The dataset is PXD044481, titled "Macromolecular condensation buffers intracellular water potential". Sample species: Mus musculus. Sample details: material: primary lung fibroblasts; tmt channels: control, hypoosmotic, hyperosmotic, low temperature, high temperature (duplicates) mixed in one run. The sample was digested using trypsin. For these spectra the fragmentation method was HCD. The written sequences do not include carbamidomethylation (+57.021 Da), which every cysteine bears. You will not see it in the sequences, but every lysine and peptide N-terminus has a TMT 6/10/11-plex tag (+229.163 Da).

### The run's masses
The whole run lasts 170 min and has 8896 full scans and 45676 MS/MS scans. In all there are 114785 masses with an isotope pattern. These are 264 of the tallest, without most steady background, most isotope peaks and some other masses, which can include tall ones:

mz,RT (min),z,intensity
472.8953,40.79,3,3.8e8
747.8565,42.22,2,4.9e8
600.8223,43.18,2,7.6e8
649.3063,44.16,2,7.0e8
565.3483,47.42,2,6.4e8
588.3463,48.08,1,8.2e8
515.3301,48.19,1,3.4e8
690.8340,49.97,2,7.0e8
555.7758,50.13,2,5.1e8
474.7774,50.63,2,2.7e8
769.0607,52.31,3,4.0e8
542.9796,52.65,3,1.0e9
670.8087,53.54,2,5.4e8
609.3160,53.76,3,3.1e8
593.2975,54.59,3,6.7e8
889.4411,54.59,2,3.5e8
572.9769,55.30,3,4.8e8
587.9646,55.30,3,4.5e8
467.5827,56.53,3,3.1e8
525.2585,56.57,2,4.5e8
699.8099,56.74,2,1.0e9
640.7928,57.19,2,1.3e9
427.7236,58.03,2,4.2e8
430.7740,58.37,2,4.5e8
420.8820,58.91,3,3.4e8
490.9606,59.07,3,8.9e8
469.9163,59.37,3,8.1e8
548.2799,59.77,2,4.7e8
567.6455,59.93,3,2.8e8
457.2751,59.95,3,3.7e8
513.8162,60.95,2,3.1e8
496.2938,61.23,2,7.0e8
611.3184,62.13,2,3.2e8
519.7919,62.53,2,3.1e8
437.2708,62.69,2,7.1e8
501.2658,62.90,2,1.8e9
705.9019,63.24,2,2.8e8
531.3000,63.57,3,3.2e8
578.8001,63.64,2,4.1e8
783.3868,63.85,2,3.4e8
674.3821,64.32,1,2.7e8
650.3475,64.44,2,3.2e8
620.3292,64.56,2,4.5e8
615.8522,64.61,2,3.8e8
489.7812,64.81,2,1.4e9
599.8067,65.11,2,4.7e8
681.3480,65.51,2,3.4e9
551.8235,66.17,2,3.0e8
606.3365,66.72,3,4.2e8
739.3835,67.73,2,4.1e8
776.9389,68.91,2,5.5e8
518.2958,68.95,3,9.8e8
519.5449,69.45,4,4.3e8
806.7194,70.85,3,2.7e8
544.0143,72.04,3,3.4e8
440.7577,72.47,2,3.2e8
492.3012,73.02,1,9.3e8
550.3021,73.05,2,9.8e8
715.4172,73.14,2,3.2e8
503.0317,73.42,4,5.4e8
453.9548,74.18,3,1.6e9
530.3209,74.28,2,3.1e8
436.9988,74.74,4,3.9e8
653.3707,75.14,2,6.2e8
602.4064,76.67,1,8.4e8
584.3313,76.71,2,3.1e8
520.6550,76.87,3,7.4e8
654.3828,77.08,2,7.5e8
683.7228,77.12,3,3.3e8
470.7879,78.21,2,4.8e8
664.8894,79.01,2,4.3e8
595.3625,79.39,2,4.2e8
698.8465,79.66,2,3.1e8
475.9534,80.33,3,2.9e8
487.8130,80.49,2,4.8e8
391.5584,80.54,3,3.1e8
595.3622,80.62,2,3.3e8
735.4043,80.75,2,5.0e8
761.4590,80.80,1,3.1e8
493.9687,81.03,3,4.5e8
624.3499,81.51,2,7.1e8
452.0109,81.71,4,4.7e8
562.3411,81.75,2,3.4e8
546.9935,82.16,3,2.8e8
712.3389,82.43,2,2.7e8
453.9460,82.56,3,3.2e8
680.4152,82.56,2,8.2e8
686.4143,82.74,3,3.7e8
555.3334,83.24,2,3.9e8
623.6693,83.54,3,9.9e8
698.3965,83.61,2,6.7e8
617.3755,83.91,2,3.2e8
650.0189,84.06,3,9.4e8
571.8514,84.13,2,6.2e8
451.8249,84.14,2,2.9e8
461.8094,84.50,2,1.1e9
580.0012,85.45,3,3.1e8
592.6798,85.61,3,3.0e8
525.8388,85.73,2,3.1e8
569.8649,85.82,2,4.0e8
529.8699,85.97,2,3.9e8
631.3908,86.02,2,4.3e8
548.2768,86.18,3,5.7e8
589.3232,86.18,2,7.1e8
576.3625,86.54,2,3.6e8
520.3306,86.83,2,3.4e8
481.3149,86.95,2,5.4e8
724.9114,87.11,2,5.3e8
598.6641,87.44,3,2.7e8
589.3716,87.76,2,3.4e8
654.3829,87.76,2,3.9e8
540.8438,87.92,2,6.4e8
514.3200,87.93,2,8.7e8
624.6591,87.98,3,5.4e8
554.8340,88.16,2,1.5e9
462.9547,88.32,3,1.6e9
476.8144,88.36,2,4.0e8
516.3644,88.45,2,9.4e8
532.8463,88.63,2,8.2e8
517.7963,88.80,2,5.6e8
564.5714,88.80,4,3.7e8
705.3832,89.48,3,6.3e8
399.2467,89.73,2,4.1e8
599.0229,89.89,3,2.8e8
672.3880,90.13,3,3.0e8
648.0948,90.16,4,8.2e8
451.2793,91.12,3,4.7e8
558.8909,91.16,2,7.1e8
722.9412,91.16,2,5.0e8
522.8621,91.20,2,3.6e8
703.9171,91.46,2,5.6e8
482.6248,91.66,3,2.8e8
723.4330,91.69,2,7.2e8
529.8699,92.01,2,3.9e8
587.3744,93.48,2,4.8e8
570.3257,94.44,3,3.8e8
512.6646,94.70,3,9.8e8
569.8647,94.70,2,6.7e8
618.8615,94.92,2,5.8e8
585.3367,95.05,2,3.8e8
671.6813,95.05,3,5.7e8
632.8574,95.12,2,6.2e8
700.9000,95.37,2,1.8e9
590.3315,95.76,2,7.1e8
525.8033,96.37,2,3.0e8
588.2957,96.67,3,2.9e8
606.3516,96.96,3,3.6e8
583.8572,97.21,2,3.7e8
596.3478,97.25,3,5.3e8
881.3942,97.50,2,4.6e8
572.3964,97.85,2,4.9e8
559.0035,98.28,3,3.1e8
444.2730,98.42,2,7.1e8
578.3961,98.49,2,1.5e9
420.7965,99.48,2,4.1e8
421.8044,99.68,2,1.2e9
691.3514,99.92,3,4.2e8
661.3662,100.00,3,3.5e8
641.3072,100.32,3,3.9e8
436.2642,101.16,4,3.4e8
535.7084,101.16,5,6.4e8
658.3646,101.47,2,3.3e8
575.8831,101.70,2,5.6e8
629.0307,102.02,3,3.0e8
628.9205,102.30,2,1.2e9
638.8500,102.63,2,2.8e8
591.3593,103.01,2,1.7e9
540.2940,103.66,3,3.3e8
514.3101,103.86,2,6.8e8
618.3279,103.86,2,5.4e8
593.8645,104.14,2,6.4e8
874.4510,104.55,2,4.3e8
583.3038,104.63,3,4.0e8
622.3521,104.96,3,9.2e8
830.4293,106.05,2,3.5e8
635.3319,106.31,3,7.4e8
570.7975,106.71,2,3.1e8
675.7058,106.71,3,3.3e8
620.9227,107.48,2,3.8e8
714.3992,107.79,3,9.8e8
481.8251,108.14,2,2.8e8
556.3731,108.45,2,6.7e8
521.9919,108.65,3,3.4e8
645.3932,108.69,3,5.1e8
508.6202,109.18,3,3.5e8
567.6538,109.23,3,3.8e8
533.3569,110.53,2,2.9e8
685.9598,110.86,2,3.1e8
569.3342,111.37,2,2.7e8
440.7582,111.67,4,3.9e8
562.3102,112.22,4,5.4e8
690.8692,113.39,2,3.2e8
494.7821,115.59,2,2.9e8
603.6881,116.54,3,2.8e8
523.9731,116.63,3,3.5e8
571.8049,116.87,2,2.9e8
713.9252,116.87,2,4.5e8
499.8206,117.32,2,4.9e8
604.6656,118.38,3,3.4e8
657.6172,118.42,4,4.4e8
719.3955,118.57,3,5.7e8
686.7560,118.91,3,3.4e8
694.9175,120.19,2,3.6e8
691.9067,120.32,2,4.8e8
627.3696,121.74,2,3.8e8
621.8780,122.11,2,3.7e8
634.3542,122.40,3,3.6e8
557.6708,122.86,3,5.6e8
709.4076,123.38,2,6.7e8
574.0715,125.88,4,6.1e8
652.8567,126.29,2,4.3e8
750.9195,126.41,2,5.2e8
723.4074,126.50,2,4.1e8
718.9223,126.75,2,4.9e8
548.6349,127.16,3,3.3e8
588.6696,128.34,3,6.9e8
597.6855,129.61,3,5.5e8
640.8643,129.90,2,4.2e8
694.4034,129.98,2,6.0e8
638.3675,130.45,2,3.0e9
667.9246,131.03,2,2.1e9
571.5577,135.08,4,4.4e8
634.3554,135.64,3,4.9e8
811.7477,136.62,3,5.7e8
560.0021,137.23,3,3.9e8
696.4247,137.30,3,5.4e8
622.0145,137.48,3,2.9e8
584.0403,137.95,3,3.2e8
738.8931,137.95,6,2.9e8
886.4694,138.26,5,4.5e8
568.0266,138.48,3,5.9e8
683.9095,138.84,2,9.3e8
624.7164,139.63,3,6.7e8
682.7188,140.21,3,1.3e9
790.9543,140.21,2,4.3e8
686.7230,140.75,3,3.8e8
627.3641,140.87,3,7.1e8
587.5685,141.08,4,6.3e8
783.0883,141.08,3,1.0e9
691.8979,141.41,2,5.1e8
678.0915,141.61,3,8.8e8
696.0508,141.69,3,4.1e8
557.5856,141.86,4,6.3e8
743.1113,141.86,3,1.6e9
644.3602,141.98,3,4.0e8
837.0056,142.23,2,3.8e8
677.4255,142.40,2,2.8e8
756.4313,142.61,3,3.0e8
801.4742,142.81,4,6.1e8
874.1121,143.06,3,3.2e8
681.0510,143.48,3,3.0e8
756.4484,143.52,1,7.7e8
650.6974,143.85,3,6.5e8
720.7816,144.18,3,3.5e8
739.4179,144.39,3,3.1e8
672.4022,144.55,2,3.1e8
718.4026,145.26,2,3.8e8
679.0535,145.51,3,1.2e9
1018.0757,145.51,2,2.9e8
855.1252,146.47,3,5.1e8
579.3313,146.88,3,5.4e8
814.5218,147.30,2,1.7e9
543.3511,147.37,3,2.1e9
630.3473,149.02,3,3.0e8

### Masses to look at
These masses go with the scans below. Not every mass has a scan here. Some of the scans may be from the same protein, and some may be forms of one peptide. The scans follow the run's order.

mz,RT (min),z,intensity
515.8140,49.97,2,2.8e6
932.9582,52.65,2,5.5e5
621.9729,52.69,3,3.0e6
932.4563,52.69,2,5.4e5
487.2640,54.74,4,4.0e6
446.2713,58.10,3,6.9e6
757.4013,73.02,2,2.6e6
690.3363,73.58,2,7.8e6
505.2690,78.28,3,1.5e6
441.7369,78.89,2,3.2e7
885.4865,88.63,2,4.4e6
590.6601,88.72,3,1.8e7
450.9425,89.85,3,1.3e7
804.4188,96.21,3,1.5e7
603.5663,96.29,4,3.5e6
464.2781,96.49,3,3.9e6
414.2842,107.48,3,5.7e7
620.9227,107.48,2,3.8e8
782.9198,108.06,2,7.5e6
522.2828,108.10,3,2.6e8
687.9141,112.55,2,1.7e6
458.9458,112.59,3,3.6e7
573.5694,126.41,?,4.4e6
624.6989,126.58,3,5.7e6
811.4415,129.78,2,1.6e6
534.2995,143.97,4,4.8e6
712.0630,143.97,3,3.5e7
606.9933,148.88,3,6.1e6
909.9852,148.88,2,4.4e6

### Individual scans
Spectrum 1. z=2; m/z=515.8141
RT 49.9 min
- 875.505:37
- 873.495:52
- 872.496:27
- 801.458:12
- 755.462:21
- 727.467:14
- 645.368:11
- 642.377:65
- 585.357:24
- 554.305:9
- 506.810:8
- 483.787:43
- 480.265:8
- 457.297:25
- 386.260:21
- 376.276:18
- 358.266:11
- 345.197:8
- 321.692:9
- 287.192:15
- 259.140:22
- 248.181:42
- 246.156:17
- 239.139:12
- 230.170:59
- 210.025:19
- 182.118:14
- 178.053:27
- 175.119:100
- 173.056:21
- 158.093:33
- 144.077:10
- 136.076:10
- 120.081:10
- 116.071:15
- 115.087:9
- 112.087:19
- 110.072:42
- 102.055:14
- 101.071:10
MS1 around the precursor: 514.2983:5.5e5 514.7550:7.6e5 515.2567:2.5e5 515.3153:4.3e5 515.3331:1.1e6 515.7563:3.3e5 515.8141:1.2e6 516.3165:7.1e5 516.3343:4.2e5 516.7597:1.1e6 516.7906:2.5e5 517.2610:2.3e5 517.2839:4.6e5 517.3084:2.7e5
Peak identities:
imm(Q): 101.071
imm(R-NH3): 112.087
y(1)-NH3+: 158.093
y(1)+: 175.119
intact tag: 230.170
y(2)-NH3+: 259.140
b(1)+: 287.192
a(2)+: 358.266
b(2)+: 386.260
b(3)+: 457.297
p-H2O++: 506.810
b(4)+: 585.357
b(5)+: 642.377
y(6)+: 645.368
a(6)+: 727.467
b(6)+: 755.462
Candidate: GVAQGLTR (very strong)
From: Bridge-like lipid transfer protein family member 2 (Bltp2, Q5SYL3)

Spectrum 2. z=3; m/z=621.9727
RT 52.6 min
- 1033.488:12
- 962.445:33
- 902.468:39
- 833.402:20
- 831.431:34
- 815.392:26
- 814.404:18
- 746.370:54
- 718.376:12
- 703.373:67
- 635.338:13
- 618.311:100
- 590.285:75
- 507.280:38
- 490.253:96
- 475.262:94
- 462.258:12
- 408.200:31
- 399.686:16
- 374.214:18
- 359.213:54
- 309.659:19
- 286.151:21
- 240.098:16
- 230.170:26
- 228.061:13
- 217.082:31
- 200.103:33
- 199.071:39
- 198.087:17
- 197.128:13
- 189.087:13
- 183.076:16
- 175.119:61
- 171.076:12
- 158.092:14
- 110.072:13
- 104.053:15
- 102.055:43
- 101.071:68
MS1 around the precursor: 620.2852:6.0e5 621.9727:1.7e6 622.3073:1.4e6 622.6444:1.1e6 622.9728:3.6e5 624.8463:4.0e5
Peak identities:
imm(Q): 101.071
imm(E): 102.055
imm(M): 104.053
y(1)-NH3+: 158.092
y(1)+: 175.119
internal-SE-CO: 189.087
internal-SE-H2O: 199.071
internal-AQ: 200.103
internal-SE: 217.082
intact tag: 230.170
y(2)-NH3+: 286.151
b(1)+: 359.213
y(3)+: 374.214
a(2)+: 462.258
y(4)+: 475.262
b(2)+: 490.253
y(5)+: 590.285
b(3)+: 618.311
y(6)+: 703.373
a(4)+: 718.376
b(4)+: 746.370
y(7)-NH3+: 814.404
b(5)-H2O+: 815.392
y(7)+: 831.431
b(5)+: 833.402
y(8)+: 902.468
b(6)+: 962.445
b(7)+: 1033.488
Candidate: EMQQSEAQIDTAQR (very strong)
From: Probable ATP-dependent RNA helicase DDX27 (Ddx27, Q921N6)

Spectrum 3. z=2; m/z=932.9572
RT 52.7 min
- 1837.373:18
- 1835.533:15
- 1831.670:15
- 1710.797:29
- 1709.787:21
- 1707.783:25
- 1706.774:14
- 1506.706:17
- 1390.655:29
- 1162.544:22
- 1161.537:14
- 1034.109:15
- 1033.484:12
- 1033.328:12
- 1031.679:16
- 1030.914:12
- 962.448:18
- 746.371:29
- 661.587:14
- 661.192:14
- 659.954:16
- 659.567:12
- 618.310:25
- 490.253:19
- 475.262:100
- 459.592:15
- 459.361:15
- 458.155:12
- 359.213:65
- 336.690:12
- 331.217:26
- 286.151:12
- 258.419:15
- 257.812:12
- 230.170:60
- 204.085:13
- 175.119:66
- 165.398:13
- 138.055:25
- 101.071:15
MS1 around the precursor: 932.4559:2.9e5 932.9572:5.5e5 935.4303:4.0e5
Peak identities:
imm(Q): 101.071
y(1)+: 175.119
intact tag: 230.170
y(2)-NH3+: 286.151
a(1)+: 331.217
b(1)+: 359.213
y(4)+: 475.262
b(2)+: 490.253
b(3)+: 618.310
b(4)+: 746.371
b(6)+: 962.448
b(7)+: 1033.484
b(8)+: 1161.537
b(8)+ isotope: 1162.544
Candidate: EMQQSEAQIDTAQR as its M+1 isotope (very strong)
From: Probable ATP-dependent RNA helicase DDX27 (Ddx27, Q921N6)

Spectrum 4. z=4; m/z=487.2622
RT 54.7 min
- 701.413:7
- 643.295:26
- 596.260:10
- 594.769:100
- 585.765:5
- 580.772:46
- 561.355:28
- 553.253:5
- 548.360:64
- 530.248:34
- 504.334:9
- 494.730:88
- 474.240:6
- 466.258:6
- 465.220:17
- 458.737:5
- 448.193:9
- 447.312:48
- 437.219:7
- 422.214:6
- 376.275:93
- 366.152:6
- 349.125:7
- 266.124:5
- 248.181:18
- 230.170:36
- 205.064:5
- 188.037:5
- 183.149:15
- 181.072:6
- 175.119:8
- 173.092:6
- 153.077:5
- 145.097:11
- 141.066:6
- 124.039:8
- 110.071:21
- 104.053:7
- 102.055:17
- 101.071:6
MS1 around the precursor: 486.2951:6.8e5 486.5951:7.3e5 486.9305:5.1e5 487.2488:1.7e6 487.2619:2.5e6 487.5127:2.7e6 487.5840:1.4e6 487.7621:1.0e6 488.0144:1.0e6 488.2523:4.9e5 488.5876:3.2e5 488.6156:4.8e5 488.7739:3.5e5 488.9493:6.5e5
Peak identities:
imm(E): 102.055
internal-TA-CO: 145.097
internal-TA: 173.092
intact tag: 230.170
y(1)+: 376.275
b(5)++: 437.219
y(2)+: 447.312
b(2)+: 474.240
b(6)++: 494.730
b(7)++: 530.248
y(3)+: 548.360
b(8)-H2O++: 585.765
b(8)++: 594.769
b(9)++: 643.295
Candidate: EDRNEDAEPITAK (very strong)
From: Protein enabled homolog (Enah, Q03173)

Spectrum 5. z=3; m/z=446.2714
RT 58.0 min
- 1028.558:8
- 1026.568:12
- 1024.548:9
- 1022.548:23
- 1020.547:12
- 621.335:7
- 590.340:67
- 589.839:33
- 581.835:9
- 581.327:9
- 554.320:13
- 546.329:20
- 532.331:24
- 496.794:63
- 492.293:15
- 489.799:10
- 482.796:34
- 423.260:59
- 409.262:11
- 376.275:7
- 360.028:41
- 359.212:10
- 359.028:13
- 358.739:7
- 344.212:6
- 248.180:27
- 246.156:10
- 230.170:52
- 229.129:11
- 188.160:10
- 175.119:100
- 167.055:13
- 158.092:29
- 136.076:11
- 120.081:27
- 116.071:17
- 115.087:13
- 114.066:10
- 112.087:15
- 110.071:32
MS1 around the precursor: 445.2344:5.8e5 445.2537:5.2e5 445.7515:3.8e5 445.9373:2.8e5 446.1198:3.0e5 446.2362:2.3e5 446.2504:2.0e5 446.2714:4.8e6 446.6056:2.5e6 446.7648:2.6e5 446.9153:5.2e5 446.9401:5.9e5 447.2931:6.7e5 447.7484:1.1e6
Peak identities:
imm(R-NH3): 112.087
imm(F): 120.081
y(1)-NH3+: 158.092
y(1)+: 175.119
y(2)-NH3+: 229.129
intact tag: 230.170
y(2)+: 246.156
b(2)++: 358.739
b(1)+: 359.212
b(3)++: 423.260
y(6)++: 489.799
y(4)+: 492.293
b(4)++: 496.794
b(5)++: 546.329
y(5)+: 621.335
Candidate: EKEFVAR (very strong)
From: Syntaxin-7 (Stx7, O70439)

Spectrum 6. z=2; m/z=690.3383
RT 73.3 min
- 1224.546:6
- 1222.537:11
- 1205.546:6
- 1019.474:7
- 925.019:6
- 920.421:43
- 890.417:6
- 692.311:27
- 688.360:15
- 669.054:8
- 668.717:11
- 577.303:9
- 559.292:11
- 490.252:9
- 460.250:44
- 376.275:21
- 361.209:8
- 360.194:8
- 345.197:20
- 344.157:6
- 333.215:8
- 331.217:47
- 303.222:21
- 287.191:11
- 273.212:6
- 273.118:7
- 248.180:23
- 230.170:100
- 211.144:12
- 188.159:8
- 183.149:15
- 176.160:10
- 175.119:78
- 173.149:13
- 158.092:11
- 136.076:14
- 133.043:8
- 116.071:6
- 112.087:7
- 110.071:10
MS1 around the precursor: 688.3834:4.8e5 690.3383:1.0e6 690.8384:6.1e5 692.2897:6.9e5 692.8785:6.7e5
Peak identities:
imm(R-NH3): 112.087
y(1)-NH3+: 158.092
y(1)+: 175.119
intact tag: 230.170
y(2)-NH3+: 273.118
a(1)+: 333.215
y(3)-NH3+: 344.157
b(1)+: 361.209
y(4)+: 460.250
b(2)+: 490.252
y(6)+: 688.360
b(4)+: 692.311
y(8)+: 890.417
b(6)+: 920.421
b(9)+: 1205.546
Candidate: MESDLDVADR (very strong)
From: Synaptosomal-associated protein 47 (Snap47, Q8R570)

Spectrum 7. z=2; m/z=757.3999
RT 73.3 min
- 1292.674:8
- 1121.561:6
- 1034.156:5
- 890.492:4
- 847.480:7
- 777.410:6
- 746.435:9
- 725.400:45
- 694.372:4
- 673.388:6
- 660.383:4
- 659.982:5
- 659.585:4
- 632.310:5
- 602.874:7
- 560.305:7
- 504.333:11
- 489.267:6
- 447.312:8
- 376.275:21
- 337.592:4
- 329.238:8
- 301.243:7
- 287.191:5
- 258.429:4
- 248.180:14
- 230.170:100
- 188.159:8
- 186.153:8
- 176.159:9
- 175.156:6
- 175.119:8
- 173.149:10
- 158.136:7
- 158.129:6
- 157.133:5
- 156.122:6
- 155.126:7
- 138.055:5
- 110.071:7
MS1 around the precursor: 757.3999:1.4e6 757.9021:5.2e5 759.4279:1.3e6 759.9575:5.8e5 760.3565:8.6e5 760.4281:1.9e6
Peak identities:
intact tag: 230.170
a(1)+: 301.243
b(1)+: 329.238
y(1)+: 376.275
y(2)+: 447.312
b(2)+: 489.267
b(3)+: 560.305
b(4)+: 673.388
y(4)+: 694.372
p-CH4SO++: 725.400
y(5)-CH4SO+: 777.410
y(6)-CH4SO+: 890.492
y(8)-CH4SO+: 1121.561
Candidate: VCALM(ox)SCAK (very strong)
From: Aldo-keto reductase family 1 member B1 (Akr1b1, P45376)

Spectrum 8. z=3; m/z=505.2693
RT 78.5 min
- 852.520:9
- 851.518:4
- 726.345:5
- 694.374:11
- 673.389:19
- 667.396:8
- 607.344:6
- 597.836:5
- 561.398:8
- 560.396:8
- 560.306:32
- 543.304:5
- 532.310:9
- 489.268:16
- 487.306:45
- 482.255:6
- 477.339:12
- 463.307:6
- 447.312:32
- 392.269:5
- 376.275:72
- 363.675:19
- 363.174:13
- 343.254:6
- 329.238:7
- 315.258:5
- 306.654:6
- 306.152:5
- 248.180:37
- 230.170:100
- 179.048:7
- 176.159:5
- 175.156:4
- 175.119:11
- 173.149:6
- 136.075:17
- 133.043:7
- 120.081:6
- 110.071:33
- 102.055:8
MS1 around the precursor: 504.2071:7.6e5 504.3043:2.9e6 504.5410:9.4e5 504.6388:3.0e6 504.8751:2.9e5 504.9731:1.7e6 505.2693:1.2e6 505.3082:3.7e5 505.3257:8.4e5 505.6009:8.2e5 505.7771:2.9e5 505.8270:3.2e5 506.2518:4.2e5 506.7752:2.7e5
Same neutral mass as scan 7, in a different charge state, but 5 min later. The peaks in common include that scan's b(1)+, b(2)+, b(3)+, b(4)+, y(1)+, y(2)+ and y(4)+.
Peak identities:
imm(C(cam)): 133.043
intact tag: 230.170
b(1)+: 329.238
y(1)+: 376.275
y(2)+: 447.312
b(2)+: 489.268
a(3)+: 532.310
b(3)+: 560.306
y(3)+: 607.344
b(4)+: 673.389
y(4)+: 694.374
Candidate: VCALM(ox)SCAK (very strong)
From: Aldo-keto reductase family 1 member B1 (Akr1b1, P45376)

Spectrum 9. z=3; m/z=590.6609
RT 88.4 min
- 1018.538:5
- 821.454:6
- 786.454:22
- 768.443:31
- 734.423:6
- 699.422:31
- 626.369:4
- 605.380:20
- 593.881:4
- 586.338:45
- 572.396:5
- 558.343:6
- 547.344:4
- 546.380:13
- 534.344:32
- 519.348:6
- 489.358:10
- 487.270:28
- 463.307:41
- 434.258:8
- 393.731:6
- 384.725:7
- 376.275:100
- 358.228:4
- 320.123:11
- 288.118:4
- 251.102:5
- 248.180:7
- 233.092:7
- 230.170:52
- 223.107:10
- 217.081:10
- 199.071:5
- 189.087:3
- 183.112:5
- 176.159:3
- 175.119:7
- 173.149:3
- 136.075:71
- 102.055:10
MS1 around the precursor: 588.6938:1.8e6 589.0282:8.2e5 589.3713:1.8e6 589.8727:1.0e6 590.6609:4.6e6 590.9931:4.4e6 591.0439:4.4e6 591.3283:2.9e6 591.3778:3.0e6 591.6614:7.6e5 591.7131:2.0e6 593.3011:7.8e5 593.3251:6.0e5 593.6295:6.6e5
Peak identities:
imm(E): 102.055
imm(Y): 136.075
internal-SE-CO: 189.087
internal-SE-H2O: 199.071
internal-SE: 217.081
internal-SY-CO: 223.107
intact tag: 230.170
internal-SY-H2O: 233.092
internal-SY: 251.102
internal-SEA: 288.118
b(2)+: 358.228
y(1)+: 376.275
y(2)+: 463.307
b(3)+: 487.270
y(3)+: 534.344
a(4)+: 558.343
b(4)+: 586.338
y(4)+: 605.380
b(5)+: 699.422
y(5)+: 734.423
b(6)-H2O+: 768.443
b(6)+: 786.454
y(6)+: 821.454
b(8)-H2O+: 1018.538
Candidate: GAEVLSYSEAASK (very strong)
From: Metalloreductase STEAP4 (Steap4, Q923B6)

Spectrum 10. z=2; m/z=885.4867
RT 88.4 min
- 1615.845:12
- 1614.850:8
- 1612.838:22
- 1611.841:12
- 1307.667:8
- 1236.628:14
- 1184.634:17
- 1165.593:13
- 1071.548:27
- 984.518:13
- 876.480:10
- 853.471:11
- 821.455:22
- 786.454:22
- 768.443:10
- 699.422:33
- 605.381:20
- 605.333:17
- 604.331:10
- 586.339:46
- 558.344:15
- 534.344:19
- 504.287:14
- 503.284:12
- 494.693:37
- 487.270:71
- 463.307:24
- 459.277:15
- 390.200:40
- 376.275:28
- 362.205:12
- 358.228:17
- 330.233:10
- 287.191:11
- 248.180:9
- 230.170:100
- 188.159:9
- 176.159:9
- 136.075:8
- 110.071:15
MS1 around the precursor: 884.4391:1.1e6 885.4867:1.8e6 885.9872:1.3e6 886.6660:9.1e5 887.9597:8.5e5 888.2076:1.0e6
The same neutral mass as scan 9, at another charge and at about the same time. The peaks in common include that scan's b(4)+, b(5)+, b(6)+, y(1)+, y(2)+, y(3)+, y(4)+ and y(6)+.
Peak identities:
imm(Y): 136.075
intact tag: 230.170
b(1)+: 287.191
a(2)+: 330.233
b(2)+: 358.228
y(1)+: 376.275
a(3)+: 459.277
y(2)+: 463.307
b(3)+: 487.270
y(3)+: 534.344
a(4)+: 558.344
b(4)+: 586.339
y(4)+: 605.381
b(5)+: 699.422
b(6)-H2O+: 768.443
b(6)+: 786.454
y(6)+: 821.455
p-H2O++: 876.480
y(7)+: 984.518
y(8)+: 1071.548
b(9)+: 1165.593
y(9)+: 1184.634
b(10)+: 1236.628
b(11)+: 1307.667
Candidate: GAEVLSYSEAASK (very strong)
From: Metalloreductase STEAP4 (Steap4, Q923B6)

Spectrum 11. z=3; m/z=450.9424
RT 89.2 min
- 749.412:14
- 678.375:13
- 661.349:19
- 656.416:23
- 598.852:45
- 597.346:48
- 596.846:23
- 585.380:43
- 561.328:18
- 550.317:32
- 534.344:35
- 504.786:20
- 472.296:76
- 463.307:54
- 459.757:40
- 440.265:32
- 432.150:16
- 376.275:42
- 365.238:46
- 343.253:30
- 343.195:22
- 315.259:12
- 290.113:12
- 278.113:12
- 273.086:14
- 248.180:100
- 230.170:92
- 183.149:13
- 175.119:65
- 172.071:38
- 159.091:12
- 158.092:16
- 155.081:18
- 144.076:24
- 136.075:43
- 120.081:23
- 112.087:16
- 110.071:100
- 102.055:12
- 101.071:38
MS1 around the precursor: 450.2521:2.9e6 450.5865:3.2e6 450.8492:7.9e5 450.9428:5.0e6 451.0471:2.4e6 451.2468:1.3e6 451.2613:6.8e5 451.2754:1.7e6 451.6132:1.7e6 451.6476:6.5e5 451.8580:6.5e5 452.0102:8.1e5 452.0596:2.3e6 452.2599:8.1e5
Peak identities:
imm(E): 102.055
imm(R-NH3): 112.087
y(1)-NH3+: 158.092
y(1)+: 175.119
intact tag: 230.170
a(1)+: 315.259
b(1)+: 343.253
y(5)++: 440.265
b(2)+: 472.296
y(6)++: 504.786
b(3)+: 585.380
y(4)-NH3+: 749.412
Candidate: IELSKM(ox)R (strong)
From: Uncharacterized protein (4933430I17Rik, Q8BHW4)

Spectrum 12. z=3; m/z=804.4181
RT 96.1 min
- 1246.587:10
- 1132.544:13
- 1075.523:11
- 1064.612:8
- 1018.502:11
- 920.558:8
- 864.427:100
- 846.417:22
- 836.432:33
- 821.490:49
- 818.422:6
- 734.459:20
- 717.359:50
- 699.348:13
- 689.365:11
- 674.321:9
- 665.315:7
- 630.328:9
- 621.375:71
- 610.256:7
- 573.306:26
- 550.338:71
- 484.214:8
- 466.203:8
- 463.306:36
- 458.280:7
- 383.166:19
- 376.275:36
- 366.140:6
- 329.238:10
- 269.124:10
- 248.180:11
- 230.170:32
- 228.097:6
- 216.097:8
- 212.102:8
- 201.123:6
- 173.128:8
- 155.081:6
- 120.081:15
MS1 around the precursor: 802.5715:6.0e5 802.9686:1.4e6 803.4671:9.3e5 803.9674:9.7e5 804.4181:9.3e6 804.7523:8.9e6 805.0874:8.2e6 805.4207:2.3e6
Peak identities:
imm(F): 120.081
internal-PG: 155.081
internal-SL-CO: 173.128
internal-SL: 201.123
internal-PGG: 212.102
internal-NT: 216.097
intact tag: 230.170
internal-PGGG: 269.124
b(1)+: 329.238
y(1)+: 376.275
internal-PGGGN: 383.166
b(2)+: 458.280
y(2)+: 463.306
internal-PGGGNT: 484.214
y(3)+: 550.338
b(3)+: 573.306
y(4)+: 621.375
b(4)+: 630.328
a(5)+: 689.365
b(5)-H2O+: 699.348
b(5)+: 717.359
y(5)+: 734.459
y(6)+: 821.490
a(6)+: 836.432
b(6)-H2O+: 846.417
b(6)+: 864.427
y(7)+: 920.558
b(8)+: 1018.502
y(9)+: 1064.612
b(9)+: 1075.523
b(10)+: 1132.544
b(11)+: 1246.587
Candidate: VEDGSFPGGGNTGSVSLASSK (very strong)
From: Protein enabled homolog (Enah, Q03173)

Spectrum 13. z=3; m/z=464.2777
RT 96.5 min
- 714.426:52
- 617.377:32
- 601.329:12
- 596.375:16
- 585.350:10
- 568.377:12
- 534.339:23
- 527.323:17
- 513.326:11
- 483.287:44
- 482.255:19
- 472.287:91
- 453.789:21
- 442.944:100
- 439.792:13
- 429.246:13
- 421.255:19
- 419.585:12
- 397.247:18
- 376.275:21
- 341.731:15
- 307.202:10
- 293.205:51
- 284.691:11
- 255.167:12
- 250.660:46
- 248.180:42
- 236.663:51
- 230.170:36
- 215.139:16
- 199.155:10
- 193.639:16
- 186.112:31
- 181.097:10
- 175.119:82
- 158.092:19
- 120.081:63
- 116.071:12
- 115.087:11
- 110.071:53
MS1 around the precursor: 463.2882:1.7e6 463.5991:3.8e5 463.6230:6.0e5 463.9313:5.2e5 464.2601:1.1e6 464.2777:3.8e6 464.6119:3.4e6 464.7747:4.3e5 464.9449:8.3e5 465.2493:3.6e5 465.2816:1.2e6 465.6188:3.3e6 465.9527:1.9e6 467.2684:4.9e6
Peak identities:
imm(F): 120.081
y(1)-NH3+: 158.092
y(1)+: 175.119
b(1)++: 193.639
intact tag: 230.170
b(2)++: 250.660
b(3)++: 307.202
y(3)+: 421.255
b(5)++: 429.246
p-CH4SO+++: 442.944
b(2)-NH3+: 483.287
y(4)+: 534.339
b(3)-NH3+: 596.375
y(5)-CH4SO+: 617.377
y(6)-CH4SO+: 714.426
Candidate: RNIPM(ox)LFVR (very strong)
From: U6 snRNA-associated Sm-like protein LSm3 (Lsm3, P62311)

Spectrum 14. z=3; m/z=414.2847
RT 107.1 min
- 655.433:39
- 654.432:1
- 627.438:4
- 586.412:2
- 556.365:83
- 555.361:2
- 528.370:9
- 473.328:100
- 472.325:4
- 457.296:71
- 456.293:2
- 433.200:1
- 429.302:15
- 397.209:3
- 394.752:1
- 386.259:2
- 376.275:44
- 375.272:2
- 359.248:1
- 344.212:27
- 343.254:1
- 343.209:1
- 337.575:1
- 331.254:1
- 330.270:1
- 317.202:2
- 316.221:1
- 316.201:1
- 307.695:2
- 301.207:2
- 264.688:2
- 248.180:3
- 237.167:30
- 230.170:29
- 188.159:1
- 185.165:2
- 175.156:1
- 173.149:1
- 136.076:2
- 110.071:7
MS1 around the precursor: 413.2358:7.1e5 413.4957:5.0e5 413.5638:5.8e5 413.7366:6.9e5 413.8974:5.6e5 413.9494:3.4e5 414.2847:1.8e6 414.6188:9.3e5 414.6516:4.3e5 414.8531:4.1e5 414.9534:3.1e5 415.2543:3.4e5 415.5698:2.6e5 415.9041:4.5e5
Peak identities:
intact tag: 230.170
y(2)++: 237.167
a(1)+: 316.221
b(1)+: 344.212
y(1)-NH3+: 359.248
y(1)+: 376.275
a(2)+: 429.302
b(2)+: 457.296
y(2)+: 473.328
a(3)+: 528.370
b(3)+: 556.365
y(3)+: 586.412
a(4)+: 627.438
b(4)+: 655.433
Candidate: NLVVIPK (very strong)
From: Aldo-keto reductase family 1 member B1 (Akr1b1, P45376)

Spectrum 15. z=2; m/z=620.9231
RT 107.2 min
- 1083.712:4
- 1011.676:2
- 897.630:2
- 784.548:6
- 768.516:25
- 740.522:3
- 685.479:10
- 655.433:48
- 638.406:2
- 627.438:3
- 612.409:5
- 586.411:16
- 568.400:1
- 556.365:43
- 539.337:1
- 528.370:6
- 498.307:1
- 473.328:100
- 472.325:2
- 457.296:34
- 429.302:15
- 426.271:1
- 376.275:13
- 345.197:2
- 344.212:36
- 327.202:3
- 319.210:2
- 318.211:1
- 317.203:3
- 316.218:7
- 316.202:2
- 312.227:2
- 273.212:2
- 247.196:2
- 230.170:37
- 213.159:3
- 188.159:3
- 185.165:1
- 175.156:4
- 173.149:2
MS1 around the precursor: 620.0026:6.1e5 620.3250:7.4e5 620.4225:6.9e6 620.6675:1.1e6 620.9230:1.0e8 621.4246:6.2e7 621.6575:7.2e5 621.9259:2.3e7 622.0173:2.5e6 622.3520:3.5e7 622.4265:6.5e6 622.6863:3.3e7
The same neutral mass as scan 14, in a different charge state and at about the same time. The peaks in common include that scan's b(1)+, b(2)+, b(3)+, b(4)+, y(1)+, y(2)+ and y(3)+.
Peak identities:
internal-LV-CO: 185.165
internal-LV: 213.159
intact tag: 230.170
internal-LVV: 312.227
a(1)+: 316.218
b(1)+: 344.212
y(1)+: 376.275
a(2)+: 429.302
b(2)+: 457.296
y(2)+: 473.328
a(3)+: 528.370
b(3)-NH3+: 539.337
b(3)+: 556.365
y(3)-H2O+: 568.400
y(3)+: 586.411
p-NH3++: 612.409
a(4)+: 627.438
b(4)-NH3+: 638.406
b(4)+: 655.433
y(4)+: 685.479
a(5)+: 740.522
b(5)+: 768.516
y(5)+: 784.548
y(6)+: 897.630
Candidate: NLVVIPK (very strong)
From: Aldo-keto reductase family 1 member B1 (Akr1b1, P45376)

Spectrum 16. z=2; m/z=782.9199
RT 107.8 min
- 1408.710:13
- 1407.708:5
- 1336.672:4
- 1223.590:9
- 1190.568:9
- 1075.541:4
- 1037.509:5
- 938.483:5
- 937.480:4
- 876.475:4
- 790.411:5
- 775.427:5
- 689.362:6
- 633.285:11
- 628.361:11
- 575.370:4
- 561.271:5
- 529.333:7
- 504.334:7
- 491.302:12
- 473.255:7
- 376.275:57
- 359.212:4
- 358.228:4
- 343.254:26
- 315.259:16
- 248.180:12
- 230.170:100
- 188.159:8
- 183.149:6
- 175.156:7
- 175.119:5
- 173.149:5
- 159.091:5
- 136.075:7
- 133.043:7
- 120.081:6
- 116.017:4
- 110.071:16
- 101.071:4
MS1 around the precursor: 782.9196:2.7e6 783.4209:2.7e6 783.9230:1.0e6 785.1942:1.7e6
Peak identities:
imm(H): 110.071
imm(F): 120.081
imm(C(cam)): 133.043
imm(W): 159.091
intact tag: 230.170
a(1)+: 315.259
b(1)+: 343.254
y(1)+: 376.275
y(2)+: 491.302
b(2)+: 529.333
y(3)+: 628.361
b(3)+: 689.362
y(4)+: 775.427
b(4)+: 790.411
y(5)+: 876.475
b(5)+: 937.480
Candidate: LWCTFHDK (very strong)
From: Aldo-keto reductase family 1 member B1 (Akr1b1, P45376)

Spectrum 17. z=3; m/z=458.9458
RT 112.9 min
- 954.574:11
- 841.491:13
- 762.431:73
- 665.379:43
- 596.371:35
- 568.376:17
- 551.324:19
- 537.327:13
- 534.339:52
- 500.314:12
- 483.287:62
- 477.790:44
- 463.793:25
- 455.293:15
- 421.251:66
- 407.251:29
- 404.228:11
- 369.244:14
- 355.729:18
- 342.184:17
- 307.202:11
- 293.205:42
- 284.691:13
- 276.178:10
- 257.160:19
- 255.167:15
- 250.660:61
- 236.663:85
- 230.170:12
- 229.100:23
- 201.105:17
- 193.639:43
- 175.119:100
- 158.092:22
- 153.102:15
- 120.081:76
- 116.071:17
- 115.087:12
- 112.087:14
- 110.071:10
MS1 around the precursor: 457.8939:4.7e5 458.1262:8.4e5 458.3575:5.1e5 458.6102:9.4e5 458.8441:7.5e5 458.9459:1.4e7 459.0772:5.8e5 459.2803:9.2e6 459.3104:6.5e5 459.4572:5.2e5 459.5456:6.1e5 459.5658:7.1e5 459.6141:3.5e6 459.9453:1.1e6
Compared with scan 13, the neutral mass is about 16.00 Da lighter. Recurring here: scan 13's b(1)++, b(2)++, b(3)++, y(1)+, y(3)+ and y(4)+.
Peak identities:
imm(R-NH3): 112.087
imm(F): 120.081
y(1)-NH3+: 158.092
y(1)+: 175.119
b(1)++: 193.639
internal-PM-CO: 201.105
internal-PM: 229.100
intact tag: 230.170
b(2)++: 250.660
y(2)-NH3+: 257.160
b(3)++: 307.202
internal-IPM: 342.184
b(4)++: 355.729
y(3)-NH3+: 404.228
y(3)+: 421.251
b(6)++: 477.790
b(2)-NH3+: 483.287
b(2)+: 500.314
y(4)+: 534.339
b(7)++: 551.324
b(3)-NH3+: 596.371
y(5)+: 665.379
y(6)+: 762.431
b(5)+: 841.491
b(6)+: 954.574
Candidate: RNIPMLFVR (very strong)
From: U6 snRNA-associated Sm-like protein LSm3 (Lsm3, P62311)

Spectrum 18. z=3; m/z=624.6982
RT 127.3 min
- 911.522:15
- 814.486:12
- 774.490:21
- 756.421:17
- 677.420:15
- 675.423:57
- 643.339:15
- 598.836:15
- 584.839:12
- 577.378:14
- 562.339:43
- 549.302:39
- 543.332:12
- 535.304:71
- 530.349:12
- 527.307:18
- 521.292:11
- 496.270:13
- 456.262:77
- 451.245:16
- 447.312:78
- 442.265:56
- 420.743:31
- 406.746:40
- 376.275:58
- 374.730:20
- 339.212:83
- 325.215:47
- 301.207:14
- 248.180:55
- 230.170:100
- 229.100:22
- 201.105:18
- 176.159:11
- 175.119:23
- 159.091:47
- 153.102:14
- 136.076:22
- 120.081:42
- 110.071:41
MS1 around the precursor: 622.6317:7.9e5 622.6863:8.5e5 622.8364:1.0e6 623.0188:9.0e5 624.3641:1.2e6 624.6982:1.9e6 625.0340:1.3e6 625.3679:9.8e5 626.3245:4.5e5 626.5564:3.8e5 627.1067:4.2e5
Peak identities:
imm(H): 110.071
imm(F): 120.081
intact tag: 230.170
y(1)+: 376.275
internal-LQTV: 442.265
y(2)+: 447.312
b(2)+: 496.270
b(7)++: 549.302
b(3)+: 643.339
b(4)+: 756.421
Candidate: EHFLPMLQTVAK (very strong)
From: Myosin light polypeptide 6 (Myl6, Q60605)

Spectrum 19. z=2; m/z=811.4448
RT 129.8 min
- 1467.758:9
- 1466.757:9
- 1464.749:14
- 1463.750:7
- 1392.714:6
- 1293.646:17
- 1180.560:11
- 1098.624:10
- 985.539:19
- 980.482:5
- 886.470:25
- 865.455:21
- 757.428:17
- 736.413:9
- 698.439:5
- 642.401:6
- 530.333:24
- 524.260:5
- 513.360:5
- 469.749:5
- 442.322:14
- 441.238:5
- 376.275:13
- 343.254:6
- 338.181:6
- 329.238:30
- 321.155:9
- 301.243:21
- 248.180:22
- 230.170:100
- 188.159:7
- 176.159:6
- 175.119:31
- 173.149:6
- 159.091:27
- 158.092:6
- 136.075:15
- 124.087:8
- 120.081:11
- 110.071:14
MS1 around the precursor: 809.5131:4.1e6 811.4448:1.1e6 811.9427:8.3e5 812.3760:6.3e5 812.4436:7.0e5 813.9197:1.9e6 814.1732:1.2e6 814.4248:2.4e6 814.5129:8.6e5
Peak identities:
imm(Y): 136.075
y(1)-NH3+: 158.092
imm(W): 159.091
y(1)+: 175.119
intact tag: 230.170
a(1)+: 301.243
y(2)-NH3+: 321.155
b(1)+: 329.238
y(2)+: 338.181
b(2)+: 442.322
b(3)+: 513.360
y(3)+: 524.260
b(4)+: 642.401
y(5)+: 736.413
b(5)+: 757.428
y(6)+: 865.455
b(6)+: 886.470
y(7)+: 980.482
b(7)+: 985.539
b(8)+: 1098.624
y(9)+: 1180.560
y(10)+: 1293.646
Candidate: VIAEDEVLWYR (very strong)
From: F-box/WD repeat-containing protein 8 (Fbxw8, Q8BIA4)

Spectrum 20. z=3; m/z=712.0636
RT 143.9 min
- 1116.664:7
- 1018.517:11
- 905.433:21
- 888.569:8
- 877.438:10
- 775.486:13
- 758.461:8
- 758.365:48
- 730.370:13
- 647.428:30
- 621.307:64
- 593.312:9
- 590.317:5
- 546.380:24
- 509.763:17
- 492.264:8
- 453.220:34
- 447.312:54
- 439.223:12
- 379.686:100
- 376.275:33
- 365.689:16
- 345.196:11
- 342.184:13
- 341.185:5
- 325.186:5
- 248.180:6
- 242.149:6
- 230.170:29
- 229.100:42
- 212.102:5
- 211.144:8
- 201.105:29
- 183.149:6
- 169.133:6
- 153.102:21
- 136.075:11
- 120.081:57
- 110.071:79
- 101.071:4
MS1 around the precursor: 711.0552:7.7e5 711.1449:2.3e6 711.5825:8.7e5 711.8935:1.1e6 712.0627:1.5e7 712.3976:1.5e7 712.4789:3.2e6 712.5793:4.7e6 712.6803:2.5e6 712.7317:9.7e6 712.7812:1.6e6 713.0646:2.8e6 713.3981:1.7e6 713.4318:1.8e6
Against scan 18, this peptide measures about 262.10 Da heavier. The peaks in common include that scan's y(1)+ and y(2)+. Moved by the same mass: that scan's b(2)+ to 758.365 (b(4)+ here), b(3)+ to 905.433 (b(5)+ here), b(4)+ to 1018.517 (b(6)+ here).
Peak identities:
imm(Q): 101.071
imm(H): 110.071
imm(F): 120.081
internal-LP-CO: 183.149
internal-PM-CO: 201.105
internal-LP: 211.144
internal-PM: 229.100
intact tag: 230.170
internal-LQ: 242.149
internal-LPM: 342.184
b(1)+: 345.196
y(1)+: 376.275
b(4)++: 379.686
y(2)+: 447.312
b(5)++: 453.220
b(2)+: 492.264
b(6)++: 509.763
y(3)+: 546.380
a(3)+: 593.312
b(3)+: 621.307
y(4)+: 647.428
a(4)+: 730.370
b(4)+: 758.365
y(5)-NH3+: 758.461
y(5)+: 775.486
a(5)+: 877.438
y(6)+: 888.569
b(5)+: 905.433
b(6)+: 1018.517
y(8)+: 1116.664
Candidate: DFEHFLPMLQTVAK (very strong)
From: Myosin light polypeptide 6 (Myl6, Q60605)

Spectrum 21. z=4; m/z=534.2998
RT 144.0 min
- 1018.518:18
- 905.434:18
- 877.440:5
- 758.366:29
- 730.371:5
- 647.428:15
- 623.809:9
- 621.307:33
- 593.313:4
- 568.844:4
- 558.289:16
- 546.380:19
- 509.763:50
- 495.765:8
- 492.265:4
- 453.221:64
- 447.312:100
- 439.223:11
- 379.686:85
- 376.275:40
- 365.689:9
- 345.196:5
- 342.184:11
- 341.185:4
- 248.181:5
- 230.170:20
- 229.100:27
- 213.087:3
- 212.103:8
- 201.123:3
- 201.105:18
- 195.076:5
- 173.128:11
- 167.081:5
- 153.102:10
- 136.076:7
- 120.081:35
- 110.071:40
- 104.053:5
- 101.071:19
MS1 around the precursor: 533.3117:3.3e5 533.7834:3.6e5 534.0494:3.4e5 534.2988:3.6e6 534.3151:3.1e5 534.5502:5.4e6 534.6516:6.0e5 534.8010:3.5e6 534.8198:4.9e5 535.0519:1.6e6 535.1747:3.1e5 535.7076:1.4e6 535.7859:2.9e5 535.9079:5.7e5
The same neutral mass as scan 20, at another charge and at about the same time. Recurring here: scan 20's b(5)+, b(5)++, b(6)+, b(6)++, y(1)+, y(2)+, y(3)+ and y(4)+.
Peak identities:
imm(Q): 101.071
imm(M): 104.053
imm(H): 110.071
imm(F): 120.081
internal-TV-CO: 173.128
internal-PM-CO: 201.105
internal-TV: 201.123
internal-PM: 229.100
intact tag: 230.170
internal-LPM: 342.184
b(1)+: 345.196
y(1)+: 376.275
b(4)++: 379.686
y(2)+: 447.312
b(5)++: 453.221
b(2)+: 492.265
b(6)++: 509.763
y(3)+: 546.380
b(7)++: 558.289
a(3)+: 593.313
b(3)+: 621.307
b(8)++: 623.809
y(4)+: 647.428
a(4)+: 730.371
b(4)+: 758.366
a(5)+: 877.440
b(5)+: 905.434
b(6)+: 1018.518
Candidate: DFEHFLPMLQTVAK (very strong)
From: Myosin light polypeptide 6 (Myl6, Q60605)

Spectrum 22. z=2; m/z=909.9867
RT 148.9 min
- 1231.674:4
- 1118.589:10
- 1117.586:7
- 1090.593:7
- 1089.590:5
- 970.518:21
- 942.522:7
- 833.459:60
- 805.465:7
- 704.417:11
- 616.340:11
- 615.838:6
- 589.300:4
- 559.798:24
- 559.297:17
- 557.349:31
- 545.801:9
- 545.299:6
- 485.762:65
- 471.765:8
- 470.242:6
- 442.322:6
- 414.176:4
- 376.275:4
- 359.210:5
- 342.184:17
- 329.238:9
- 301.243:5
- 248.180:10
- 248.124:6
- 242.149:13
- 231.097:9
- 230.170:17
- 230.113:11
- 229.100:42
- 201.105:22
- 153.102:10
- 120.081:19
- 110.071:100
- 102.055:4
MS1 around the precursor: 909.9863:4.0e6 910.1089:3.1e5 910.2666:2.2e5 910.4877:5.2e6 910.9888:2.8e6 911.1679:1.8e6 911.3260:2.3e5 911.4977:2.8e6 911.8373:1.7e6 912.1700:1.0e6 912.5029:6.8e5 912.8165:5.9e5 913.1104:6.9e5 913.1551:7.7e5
Peak identities:
y(1)-H2O+: 102.055
imm(H): 110.071
imm(F): 120.081
internal-PM-CO: 201.105
internal-PM: 229.100
y(2)-H2O+: 230.113
intact tag: 230.170
y(2)-NH3+: 231.097
internal-LQ: 242.149
y(2)+: 248.124
a(1)+: 301.243
b(1)+: 329.238
internal-LPM: 342.184
internal-FEH: 414.176
b(2)+: 442.322
internal-PMLQ: 470.242
b(6)++: 485.762
b(3)+: 557.349
b(7)++: 559.297
b(7)++ isotope: 559.798
y(5)+: 589.300
b(8)++: 615.838
b(4)+: 704.417
a(5)+: 805.465
b(5)+: 833.459
a(6)+: 942.522
b(6)+: 970.518
a(7)+: 1089.590
b(7)+: 1117.586
Candidate: VLDFEHFLPMLQT (very strong)
From: Myosin light polypeptide 6 (Myl6, Q60605)

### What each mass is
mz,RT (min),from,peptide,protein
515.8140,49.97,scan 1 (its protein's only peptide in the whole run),GVAQGLTR,Bltp2 (rests on one peptide)
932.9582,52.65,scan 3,EMQQSEAQIDTAQR as its M+1 isotope,Ddx27
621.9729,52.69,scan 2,EMQQSEAQIDTAQR,Ddx27
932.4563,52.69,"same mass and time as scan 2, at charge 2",EMQQSEAQIDTAQR,Ddx27
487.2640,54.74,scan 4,EDRNEDAEPITAK,Enah
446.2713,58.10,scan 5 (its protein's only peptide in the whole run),EKEFVAR,Stx7 (rests on one peptide)
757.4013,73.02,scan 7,VCALM(ox)SCAK,Akr1b1
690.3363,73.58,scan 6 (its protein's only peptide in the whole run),MESDLDVADR,Snap47 (rests on one peptide)
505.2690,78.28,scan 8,VCALM(ox)SCAK,Akr1b1
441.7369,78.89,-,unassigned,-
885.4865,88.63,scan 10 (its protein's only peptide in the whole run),GAEVLSYSEAASK,Steap4 (rests on one peptide)
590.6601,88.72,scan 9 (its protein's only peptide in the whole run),GAEVLSYSEAASK,Steap4 (rests on one peptide)
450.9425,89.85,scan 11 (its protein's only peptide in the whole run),IELSKM(ox)R,Uncharacterized protein (Q8BHW4) (rests on one peptide)
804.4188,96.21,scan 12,VEDGSFPGGGNTGSVSLASSK,Enah
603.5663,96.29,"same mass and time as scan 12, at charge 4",VEDGSFPGGGNTGSVSLASSK,Enah
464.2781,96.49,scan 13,RNIPM(ox)LFVR,Lsm3
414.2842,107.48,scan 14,NLVVIPK,Akr1b1
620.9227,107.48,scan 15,NLVVIPK,Akr1b1
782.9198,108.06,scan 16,LWCTFHDK,Akr1b1
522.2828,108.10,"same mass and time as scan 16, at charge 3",LWCTFHDK,Akr1b1
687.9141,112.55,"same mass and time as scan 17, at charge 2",RNIPMLFVR,Lsm3
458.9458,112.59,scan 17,RNIPMLFVR,Lsm3
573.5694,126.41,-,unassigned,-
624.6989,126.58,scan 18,EHFLPMLQTVAK,Myl6
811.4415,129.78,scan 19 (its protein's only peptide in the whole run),VIAEDEVLWYR,Fbxw8 (rests on one peptide)
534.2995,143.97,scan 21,DFEHFLPMLQTVAK,Myl6
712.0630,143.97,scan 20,DFEHFLPMLQTVAK,Myl6
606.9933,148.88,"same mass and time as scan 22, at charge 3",VLDFEHFLPMLQT,Myl6
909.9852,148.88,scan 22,VLDFEHFLPMLQT,Myl6

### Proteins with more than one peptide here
- Scans 4 and 12: 2 peptides of Protein enabled homolog (Enah, Q03173). These scans cover residues 639-659 and 703-715 of its 802 residues.
- Scans 7, 8, 14, 15 and 16: 3 peptides of Aldo-keto reductase family 1 member B1 (Akr1b1, P45376). These scans cover residues 79-86, 257-263 and 298-306 of its 316 residues.
- Scans 18, 20, 21 and 22: 3 peptides of Myosin light polypeptide 6 (Myl6, Q60605). These scans cover residues 64-79 of its 151 residues.